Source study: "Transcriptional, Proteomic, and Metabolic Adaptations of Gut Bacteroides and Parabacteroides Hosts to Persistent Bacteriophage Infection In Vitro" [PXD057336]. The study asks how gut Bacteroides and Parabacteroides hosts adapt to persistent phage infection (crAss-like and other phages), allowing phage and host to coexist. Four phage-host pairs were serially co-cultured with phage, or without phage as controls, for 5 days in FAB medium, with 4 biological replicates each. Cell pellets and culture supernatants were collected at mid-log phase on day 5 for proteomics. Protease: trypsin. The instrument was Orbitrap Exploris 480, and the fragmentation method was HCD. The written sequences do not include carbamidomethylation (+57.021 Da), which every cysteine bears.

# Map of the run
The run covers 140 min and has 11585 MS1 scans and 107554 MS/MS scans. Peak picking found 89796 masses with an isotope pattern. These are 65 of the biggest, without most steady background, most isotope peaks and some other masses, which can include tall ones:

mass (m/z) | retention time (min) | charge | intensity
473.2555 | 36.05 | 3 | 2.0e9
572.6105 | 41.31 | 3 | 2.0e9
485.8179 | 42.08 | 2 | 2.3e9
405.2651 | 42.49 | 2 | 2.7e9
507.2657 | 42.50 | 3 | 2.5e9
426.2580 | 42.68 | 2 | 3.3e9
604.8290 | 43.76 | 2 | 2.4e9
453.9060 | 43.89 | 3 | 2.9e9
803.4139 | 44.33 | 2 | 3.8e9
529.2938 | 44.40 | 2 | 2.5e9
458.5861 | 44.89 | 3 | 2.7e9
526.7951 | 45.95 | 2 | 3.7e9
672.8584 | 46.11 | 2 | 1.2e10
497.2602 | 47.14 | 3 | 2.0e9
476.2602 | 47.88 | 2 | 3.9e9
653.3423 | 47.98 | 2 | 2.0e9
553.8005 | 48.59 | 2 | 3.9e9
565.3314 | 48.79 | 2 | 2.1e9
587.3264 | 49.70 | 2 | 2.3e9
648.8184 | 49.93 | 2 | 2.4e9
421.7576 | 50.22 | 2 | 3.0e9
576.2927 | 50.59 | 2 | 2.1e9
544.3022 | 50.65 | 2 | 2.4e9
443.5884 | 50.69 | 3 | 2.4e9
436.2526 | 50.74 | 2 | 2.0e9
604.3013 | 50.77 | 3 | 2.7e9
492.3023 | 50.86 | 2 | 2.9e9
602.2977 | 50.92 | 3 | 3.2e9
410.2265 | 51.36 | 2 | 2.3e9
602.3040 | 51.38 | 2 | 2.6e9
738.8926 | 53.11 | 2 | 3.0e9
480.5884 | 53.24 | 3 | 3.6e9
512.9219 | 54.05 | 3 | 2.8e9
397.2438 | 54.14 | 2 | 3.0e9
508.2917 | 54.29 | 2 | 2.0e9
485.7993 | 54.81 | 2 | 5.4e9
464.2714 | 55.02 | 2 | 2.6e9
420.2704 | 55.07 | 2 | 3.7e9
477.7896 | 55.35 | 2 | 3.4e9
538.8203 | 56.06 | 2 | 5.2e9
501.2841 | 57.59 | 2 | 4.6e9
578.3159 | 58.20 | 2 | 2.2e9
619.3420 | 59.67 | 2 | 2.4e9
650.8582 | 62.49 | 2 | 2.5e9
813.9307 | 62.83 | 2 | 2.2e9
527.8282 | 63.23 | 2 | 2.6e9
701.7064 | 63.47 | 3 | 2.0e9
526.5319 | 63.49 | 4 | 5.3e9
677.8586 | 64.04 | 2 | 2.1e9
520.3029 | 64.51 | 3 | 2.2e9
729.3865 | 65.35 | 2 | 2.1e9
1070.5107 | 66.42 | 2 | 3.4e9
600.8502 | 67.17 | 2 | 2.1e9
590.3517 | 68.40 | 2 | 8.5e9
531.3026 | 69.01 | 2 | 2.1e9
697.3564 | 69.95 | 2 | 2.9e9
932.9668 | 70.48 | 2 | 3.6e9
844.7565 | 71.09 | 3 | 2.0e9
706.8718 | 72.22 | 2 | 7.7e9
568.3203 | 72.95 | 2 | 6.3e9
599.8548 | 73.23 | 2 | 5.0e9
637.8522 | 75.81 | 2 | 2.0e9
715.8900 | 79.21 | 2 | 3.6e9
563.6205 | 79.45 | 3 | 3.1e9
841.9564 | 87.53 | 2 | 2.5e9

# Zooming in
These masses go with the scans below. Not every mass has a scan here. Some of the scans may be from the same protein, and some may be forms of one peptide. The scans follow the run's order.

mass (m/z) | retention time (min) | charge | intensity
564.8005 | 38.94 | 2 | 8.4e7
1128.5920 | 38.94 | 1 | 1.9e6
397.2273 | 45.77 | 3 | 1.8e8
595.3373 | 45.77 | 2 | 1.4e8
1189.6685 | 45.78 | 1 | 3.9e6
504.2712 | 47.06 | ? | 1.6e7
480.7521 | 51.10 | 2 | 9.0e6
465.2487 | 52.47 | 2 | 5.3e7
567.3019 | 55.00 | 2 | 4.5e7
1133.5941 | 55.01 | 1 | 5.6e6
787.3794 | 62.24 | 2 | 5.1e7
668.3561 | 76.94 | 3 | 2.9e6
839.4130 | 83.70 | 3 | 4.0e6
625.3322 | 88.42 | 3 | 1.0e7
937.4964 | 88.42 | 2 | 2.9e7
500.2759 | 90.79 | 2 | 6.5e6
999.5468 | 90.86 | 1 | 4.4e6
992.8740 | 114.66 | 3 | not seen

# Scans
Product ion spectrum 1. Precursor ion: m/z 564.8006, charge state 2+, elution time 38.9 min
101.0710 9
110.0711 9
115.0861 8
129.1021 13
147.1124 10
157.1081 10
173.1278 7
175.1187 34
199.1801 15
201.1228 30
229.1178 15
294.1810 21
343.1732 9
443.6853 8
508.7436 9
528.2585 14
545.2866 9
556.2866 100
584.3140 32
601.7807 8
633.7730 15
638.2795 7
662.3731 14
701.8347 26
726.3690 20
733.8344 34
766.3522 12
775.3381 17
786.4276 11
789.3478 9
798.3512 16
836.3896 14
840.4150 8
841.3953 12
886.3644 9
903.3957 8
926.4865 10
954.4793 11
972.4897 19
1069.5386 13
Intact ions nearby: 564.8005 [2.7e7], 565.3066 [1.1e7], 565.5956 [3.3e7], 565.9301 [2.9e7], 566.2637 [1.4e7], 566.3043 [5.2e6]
Top hit: RGEIQPCIR (0.99)
From: Ion-translocating oxidoreductase complex subunit C (rsxC, A0A3E4KR04, Bacteroides intestinalis)
Assigned peaks: y1 = 175.12; y4 = 545.29; y6 = 786.43; y8 = 972.49; b3 = 343.17; b5 = 584.31; b7 = 841.40; b8 = 954.48; y1-H2O = 157.11; y4-NH3 = 528.26; a8 = 926.49; p-NH3²⁺ = 556.29; immonium Q = 101.07
Another precursor seems to contribute: LLQHNDDFK/2 at m/z 565.29, with y1 = 147.11; y2 = 294.18; y5 = 638.28; y6 = 775.34; b7 = 836.39; y7 = 903.40

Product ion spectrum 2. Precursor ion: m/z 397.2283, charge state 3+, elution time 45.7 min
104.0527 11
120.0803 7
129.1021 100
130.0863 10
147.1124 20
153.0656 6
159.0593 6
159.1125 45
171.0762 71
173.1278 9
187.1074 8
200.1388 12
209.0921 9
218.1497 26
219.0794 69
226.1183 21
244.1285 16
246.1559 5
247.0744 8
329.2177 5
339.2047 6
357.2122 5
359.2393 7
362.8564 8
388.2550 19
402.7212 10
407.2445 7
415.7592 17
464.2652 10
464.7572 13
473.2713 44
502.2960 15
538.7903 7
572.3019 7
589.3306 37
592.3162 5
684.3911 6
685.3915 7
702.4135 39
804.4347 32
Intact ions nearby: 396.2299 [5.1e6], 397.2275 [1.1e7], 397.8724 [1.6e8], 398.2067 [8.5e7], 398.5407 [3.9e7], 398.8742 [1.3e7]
Top hit: SVAKPSNFLAR (0.90)
From: Ion-translocating oxidoreductase complex subunit C (rsxC, A0A3E4KR04, Bacteroides intestinalis)
Assigned peaks: y2 = 246.16; y3 = 359.24; y7 = 804.43; y7²⁺ = 402.72; b2 = 187.11; a2 = 159.11; immonium F = 120.08
Another precursor seems to contribute: DMDKLSNGLAK/3 at m/z 397.87, with y1 = 147.11; y2 = 218.15; b2 = 247.07; y4 = 388.26; y5 = 502.30; y6 = 589.33; y7 = 702.41

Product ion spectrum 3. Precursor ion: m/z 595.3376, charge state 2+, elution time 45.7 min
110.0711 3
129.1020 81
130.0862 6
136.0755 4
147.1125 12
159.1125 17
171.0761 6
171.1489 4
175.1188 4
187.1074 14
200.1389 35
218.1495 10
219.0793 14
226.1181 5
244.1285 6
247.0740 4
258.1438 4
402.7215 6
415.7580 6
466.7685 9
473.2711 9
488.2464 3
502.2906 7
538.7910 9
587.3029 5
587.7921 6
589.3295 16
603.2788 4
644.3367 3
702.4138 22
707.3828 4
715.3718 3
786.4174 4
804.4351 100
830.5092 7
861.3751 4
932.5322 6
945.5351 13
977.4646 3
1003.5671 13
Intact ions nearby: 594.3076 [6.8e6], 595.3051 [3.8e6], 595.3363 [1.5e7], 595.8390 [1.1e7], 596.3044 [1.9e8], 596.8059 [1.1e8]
Same neutral mass as scan 2, at another charge and at about the same time. Shared peaks include that scan's b2, y7 and y7²⁺.
Top hit: SVAKPSNFLAR (0.99)
From: Ion-translocating oxidoreductase complex subunit C (rsxC, A0A3E4KR04, Bacteroides intestinalis)
Assigned peaks: y1 = 175.12; y6 = 707.38; y7 = 804.44; y7²⁺ = 402.72; y8 = 932.53; y8²⁺ = 466.77; y9 = 1003.57; y9²⁺ = 502.29; b2 = 187.11; b3 = 258.14; y7-H2O = 786.42; a2 = 159.11
Another precursor seems to contribute: DMDKLSNGLAK/2 at m/z 596.30, with y1 = 147.11; y2 = 218.15; b2 = 247.07; y6 = 589.33; b5 = 603.28; y7 = 702.41; y8 = 830.51; b8 = 861.38; y9 = 945.54

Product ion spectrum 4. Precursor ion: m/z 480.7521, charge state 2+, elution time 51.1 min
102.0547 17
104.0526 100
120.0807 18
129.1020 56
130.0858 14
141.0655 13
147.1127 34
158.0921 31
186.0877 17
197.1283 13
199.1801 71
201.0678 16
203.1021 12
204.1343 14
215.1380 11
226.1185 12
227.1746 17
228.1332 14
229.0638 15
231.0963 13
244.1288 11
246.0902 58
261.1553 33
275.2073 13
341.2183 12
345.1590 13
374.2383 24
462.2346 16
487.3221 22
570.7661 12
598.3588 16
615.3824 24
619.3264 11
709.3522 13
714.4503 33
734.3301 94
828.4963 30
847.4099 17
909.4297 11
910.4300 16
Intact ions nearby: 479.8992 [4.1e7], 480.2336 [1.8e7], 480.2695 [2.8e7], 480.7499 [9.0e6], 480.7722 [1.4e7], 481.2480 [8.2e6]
Top hit: IIGGGPMMGK (0.99)
From: Ion-translocating oxidoreductase complex subunit C (rsxC, A0A3E4KR04, Bacteroides intestinalis)
Assigned peaks: y1 = 147.11; y2 = 204.13; y8 = 734.33; y9 = 847.41; b2 = 227.17; b4 = 341.22; y1-H2O = 129.10; y1-NH3 = 130.09; a2 = 199.18; int IGG = 228.13; immonium M = 104.05

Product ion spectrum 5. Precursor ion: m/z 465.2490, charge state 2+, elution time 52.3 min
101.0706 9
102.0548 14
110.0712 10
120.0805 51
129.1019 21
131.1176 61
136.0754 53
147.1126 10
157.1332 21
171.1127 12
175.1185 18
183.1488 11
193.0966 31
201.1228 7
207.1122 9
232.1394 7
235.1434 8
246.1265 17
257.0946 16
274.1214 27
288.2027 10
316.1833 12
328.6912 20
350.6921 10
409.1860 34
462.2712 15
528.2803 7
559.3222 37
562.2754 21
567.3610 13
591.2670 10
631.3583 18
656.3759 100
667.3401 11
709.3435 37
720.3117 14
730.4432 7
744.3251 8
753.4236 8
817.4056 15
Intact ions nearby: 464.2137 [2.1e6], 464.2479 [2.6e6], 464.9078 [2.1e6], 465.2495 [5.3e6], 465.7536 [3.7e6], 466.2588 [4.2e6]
Top hit: LCPPPAFK (0.98)
From: Ion-translocating oxidoreductase complex subunit C (rsxC, A0A3E4KR04, Bacteroides intestinalis)
Assigned peaks: y1 = 147.11; y4 = 462.27; y5 = 559.32; y6 = 656.38; y6²⁺ = 328.69; b2 = 274.12; y1-H2O = 129.10; a2 = 246.13; immonium F = 120.08

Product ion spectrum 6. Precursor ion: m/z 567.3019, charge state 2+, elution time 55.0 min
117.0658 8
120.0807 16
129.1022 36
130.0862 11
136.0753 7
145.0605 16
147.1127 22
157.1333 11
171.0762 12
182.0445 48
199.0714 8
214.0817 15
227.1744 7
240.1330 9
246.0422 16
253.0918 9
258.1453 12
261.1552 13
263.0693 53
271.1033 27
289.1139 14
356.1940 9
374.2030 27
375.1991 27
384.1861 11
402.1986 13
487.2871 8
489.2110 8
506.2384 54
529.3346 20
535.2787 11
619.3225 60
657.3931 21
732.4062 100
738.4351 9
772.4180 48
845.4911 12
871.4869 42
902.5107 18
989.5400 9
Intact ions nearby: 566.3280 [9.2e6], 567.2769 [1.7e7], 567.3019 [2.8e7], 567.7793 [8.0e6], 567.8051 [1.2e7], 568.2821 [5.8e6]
Top hit: GSSGILIMNNK (0.99)
From: Ion-translocating oxidoreductase complex subunit C (rsxC, A0A3E4KR04, Bacteroides intestinalis)
Assigned peaks: y1 = 147.11; y2 = 261.16; y3 = 375.20; y4 = 506.24; y5 = 619.32; y6 = 732.41; y7 = 845.49; y8 = 902.51; y9 = 989.54; b2 = 145.06; b4 = 289.11; b5 = 402.20; y1-H2O = 129.10; y1-NH3 = 130.09; y4-NH3 = 489.21; b3-H2O = 214.08; b4-H2O = 271.10; b5-H2O = 384.19; a2 = 117.07; a5 = 374.20; int IL = 227.17; int SGI-H2O = 240.13; int SGI = 258.15
Another precursor seems to contribute: DM[Oxidation]VDGAPSVVK/2 at m/z 567.28, with b2 = 263.07; y5 = 529.33; y7 = 657.39; y8 = 772.42; y9 = 871.49

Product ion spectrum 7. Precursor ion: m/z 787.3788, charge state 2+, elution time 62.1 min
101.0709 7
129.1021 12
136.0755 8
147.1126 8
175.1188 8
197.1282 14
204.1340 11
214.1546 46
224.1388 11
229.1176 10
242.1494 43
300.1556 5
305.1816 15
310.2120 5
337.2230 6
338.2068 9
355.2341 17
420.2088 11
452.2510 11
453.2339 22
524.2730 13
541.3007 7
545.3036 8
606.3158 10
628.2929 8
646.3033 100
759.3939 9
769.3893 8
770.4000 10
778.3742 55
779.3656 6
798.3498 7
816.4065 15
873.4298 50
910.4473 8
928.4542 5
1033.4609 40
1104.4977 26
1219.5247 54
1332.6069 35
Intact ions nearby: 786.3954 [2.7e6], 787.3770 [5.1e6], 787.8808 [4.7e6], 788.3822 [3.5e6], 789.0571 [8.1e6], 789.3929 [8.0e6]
Top hit: QLIDACGGLPEDTGK (0.99)
From: Ion-translocating oxidoreductase complex subunit C (rsxC, A0A3E4KR04, Bacteroides intestinalis)
Assigned peaks: y1 = 147.11; y2 = 204.13; y3 = 305.18; y4 = 420.21; y6 = 646.30; y7 = 759.39; y8 = 816.41; y9 = 873.43; y10 = 1033.46; y11 = 1104.50; y12 = 1219.52; y13 = 1332.61; b2 = 242.15; b3 = 355.23; b5 = 541.30; b9 = 928.45; y1-H2O = 129.10; y6-H2O = 628.29; b2-H2O = 224.14; b3-H2O = 337.22; b3-NH3 = 338.21; b4-H2O = 452.25; b4-NH3 = 453.23; b5-NH3 = 524.27; b8-NH3 = 798.35; b9-H2O = 910.45; a1 = 101.07; a2 = 214.15; p-H2O²⁺ = 778.37; int ID = 229.12; int IDA = 300.16

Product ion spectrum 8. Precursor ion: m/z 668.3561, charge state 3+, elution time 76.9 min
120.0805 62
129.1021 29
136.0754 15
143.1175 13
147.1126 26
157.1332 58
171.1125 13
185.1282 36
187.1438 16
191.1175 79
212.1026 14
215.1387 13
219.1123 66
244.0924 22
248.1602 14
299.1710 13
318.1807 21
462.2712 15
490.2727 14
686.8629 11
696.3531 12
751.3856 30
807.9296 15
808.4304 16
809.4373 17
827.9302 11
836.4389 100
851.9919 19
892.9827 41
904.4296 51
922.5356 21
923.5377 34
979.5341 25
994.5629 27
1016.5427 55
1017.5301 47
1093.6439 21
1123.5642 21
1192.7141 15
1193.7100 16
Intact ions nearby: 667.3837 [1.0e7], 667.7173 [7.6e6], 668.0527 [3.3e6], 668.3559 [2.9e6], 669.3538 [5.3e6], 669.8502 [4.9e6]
Top hit: AFIGIENNKPDAIQLMTK (0.90)
From: Ion-translocating oxidoreductase complex subunit C (rsxC, A0A3E4KR04, Bacteroides intestinalis)
Assigned peaks: y1 = 147.11; y2 = 248.16; y9 = 1016.54; y12²⁺ = 686.86; y13²⁺ = 751.39; y14²⁺ = 807.93; y15²⁺ = 836.44; y16²⁺ = 892.98; b2 = 219.11; y1-H2O = 129.10; y15-NH3²⁺ = 827.93; a2 = 191.12; int IG-CO = 143.12; int AI-CO = 157.13; int IG = 171.11; int AI = 185.13; int EN = 244.09; int FIG = 318.18; immonium F = 120.08; y14²⁺ isotope = 808.43

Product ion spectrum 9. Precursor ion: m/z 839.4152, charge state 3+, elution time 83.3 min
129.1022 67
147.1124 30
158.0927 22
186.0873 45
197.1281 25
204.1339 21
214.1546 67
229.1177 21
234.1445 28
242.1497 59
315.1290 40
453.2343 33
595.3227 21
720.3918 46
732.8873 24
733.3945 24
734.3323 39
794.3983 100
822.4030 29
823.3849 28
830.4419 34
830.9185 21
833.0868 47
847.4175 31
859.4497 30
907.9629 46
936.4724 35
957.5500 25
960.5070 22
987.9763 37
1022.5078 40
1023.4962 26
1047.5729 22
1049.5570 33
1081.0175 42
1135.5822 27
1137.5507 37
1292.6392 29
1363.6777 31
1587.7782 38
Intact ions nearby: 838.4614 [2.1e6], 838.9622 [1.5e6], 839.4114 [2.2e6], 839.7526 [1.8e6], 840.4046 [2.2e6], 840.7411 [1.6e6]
Top hit: QLIDACGGLPEDTGKIIGGGPMMGK as its M+1 isotope (0.90)
From: Ion-translocating oxidoreductase complex subunit C (rsxC, A0A3E4KR04, Bacteroides intestinalis)
Assigned peaks: y1 = 147.11; y2 = 204.13; y8 = 734.33; y9 = 847.42; y10 = 960.51; y16 = 1587.78; y16²⁺ = 794.40; y19²⁺ = 907.96; y20²⁺ = 987.98; y21²⁺ = 1023.50; y22²⁺ = 1081.02; y23²⁺ = 1137.55; b2 = 242.15; y1-H2O = 129.10; b4-NH3 = 453.23; a2 = 214.15; p-H2O³⁺ = 833.09; int ID = 229.12

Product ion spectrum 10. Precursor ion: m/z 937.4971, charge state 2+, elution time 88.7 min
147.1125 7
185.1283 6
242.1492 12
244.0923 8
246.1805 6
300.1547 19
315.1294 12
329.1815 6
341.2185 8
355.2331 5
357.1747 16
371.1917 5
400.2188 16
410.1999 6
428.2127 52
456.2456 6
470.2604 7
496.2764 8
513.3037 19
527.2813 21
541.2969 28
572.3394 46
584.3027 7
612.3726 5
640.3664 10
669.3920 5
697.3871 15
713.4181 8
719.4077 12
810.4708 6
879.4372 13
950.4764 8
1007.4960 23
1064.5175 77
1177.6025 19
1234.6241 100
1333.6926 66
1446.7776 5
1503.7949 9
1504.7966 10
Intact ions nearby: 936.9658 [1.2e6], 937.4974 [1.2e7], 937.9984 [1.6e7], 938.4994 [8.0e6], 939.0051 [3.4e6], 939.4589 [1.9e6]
Top hit: IADAGIVGLGGACFPTQVK (0.99)
From: Ion-translocating oxidoreductase complex subunit C (rsxC, A0A3E4KR04, Bacteroides intestinalis)
Assigned peaks: y1 = 147.11; y2 = 246.18; y5 = 572.34; y6 = 719.41; y7 = 879.44; y8 = 950.48; y9 = 1007.50; y10 = 1064.52; y11 = 1177.60; y12 = 1234.62; y13 = 1333.69; y14 = 1446.78; y15 = 1503.79; b2 = 185.13; b3 = 300.15; b4 = 371.19; b5 = 428.21; b6 = 541.30; b7 = 640.37; b8 = 697.39; b9 = 810.47; b5-H2O = 410.20; a5 = 400.22; a6 = 513.30; a7 = 612.37; a8 = 669.39; int AGI = 242.15; int DAG = 244.09; int ADAG = 315.13; int TQV = 329.18; int AGIV = 341.22; int DAGI = 357.17; y15 isotope = 1504.80

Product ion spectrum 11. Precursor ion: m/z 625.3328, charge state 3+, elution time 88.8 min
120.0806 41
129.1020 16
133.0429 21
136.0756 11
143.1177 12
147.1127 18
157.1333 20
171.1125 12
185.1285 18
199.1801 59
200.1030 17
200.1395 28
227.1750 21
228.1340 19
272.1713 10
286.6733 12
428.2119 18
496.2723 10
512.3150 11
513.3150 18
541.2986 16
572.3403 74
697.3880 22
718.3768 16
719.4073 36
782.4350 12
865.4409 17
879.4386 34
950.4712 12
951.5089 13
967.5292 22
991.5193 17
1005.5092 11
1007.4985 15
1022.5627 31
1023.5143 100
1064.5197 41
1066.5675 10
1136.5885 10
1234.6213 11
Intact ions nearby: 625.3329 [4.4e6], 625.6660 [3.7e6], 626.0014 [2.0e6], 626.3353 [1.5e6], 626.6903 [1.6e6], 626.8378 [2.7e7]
Same neutral mass as scan 10, in a different charge state and at about the same time. The peaks in common include scan 10's y1, y5, y6, y7, y8, y9, y10 and y12.
Top hit: IADAGIVGLGGACFPTQVK (0.99)
From: Ion-translocating oxidoreductase complex subunit C (rsxC, A0A3E4KR04, Bacteroides intestinalis)
Assigned peaks: y1 = 147.11; y5 = 572.34; y5²⁺ = 286.67; y6 = 719.41; y7 = 879.44; y8 = 950.47; y9 = 1007.50; y10 = 1064.52; y12 = 1234.62; b2 = 185.13; b5 = 428.21; b6 = 541.30; b8 = 697.39; y1-H2O = 129.10; a2 = 157.13; int GI-CO = 143.12; int GI = 171.11; int QV-CO = 200.14; int QV = 228.13; immonium F = 120.08; immonium C(cam) = 133.04

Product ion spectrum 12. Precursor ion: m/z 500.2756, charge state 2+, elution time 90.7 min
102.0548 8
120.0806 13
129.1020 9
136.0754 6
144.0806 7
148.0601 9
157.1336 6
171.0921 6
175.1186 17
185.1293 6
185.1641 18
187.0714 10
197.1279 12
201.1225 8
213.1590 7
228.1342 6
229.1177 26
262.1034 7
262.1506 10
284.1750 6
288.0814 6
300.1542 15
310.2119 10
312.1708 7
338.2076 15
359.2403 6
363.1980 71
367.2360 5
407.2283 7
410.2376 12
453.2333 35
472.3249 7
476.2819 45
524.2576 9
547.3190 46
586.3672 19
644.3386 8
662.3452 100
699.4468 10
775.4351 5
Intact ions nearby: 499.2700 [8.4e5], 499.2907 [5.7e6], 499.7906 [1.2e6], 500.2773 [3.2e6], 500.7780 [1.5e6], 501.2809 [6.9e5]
Top hit: [Gln->pyro-Glu]-QLIDAITSR (0.99)
From: Ion-translocating oxidoreductase complex subunit C (rsxC, A0A3E4KR04, Bacteroides intestinalis)
Assigned peaks: y1 = 175.12; y2 = 262.15; y3 = 363.20; y4 = 476.28; y5 = 547.32; y6 = 662.35; y7 = 775.44; b3 = 338.21; b4 = 453.23; y6-H2O = 644.34; a2 = 197.13; a3 = 310.21; int AI-CO = 157.13; int AI = 185.13; int DA = 187.07; int ID-CO = 201.12; int ID = 229.12; int IDA = 300.15

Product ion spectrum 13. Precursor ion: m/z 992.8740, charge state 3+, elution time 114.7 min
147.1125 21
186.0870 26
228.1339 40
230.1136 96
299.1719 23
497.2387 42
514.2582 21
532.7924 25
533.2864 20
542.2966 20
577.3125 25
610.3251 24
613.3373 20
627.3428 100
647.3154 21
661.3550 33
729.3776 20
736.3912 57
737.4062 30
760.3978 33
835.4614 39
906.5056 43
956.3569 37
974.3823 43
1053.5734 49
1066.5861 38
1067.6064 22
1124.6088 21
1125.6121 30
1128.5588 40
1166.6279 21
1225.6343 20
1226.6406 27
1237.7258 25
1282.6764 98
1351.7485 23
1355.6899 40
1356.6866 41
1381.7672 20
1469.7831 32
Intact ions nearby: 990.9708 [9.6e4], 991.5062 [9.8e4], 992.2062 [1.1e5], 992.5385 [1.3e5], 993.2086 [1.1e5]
Top hit: QVASGALPISTGAVVQNVGTAFAVYQAVQK as its M+2 isotope (0.85) or other (0.15)
From: Ion-translocating oxidoreductase complex subunit C (rsxC, A0A3E4KR04, Bacteroides intestinalis)
Assigned peaks: y1 = 147.11; y6 = 736.39; y7 = 835.46; y8 = 906.51; y9 = 1053.57; y10 = 1124.61; y11 = 1225.63; y11²⁺ = 613.34; y12 = 1282.68; y13 = 1381.77; b2 = 228.13; b3 = 299.17; b6 = 514.26; b7 = 627.34; b15 = 1351.75; b6-NH3 = 497.24; b7-NH3 = 610.33; int TGA = 230.11; y10 isotope = 1125.61; y11 isotope = 1226.64

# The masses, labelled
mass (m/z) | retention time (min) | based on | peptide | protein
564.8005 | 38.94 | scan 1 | RGEIQPCIR | rsxC
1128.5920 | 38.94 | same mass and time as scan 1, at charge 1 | RGEIQPCIR | rsxC
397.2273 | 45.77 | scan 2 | SVAKPSNFLAR | rsxC
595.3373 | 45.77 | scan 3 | SVAKPSNFLAR | rsxC
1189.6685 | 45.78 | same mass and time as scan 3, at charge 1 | SVAKPSNFLAR | rsxC
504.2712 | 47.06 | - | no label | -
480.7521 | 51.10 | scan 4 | IIGGGPMMGK | rsxC
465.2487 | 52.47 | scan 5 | LCPPPAFK | rsxC
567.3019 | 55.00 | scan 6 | GSSGILIMNNK | rsxC
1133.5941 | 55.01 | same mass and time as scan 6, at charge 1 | GSSGILIMNNK | rsxC
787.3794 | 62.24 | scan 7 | QLIDACGGLPEDTGK | rsxC
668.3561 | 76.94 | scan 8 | AFIGIENNKPDAIQLMTK | rsxC
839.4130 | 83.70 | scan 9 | QLIDACGGLPEDTGKIIGGGPMMGK as its M+1 isotope | rsxC
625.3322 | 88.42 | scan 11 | IADAGIVGLGGACFPTQVK | rsxC
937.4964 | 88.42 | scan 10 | IADAGIVGLGGACFPTQVK | rsxC
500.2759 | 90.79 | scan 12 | [Gln->pyro-Glu]-QLIDAITSR | rsxC
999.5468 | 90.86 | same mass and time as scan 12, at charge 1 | [Gln->pyro-Glu]-QLIDAITSR | rsxC
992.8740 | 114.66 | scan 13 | QVASGALPISTGAVVQNVGTAFAVYQAVQK as its M+2 isotope | rsxC

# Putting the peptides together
- Scans 1, 2, 3, 4, 5, 6, 7, 8, 9, 10, 11, 12 and 13: 11 peptides of Ion-translocating oxidoreductase complex subunit C (rsxC, A0A3E4KR04, Bacteroides intestinalis). These scans cover residues 130-156, 201-218, 242-280, 295-305, 312-336, 348-358 and 362-370 of its 445 residues.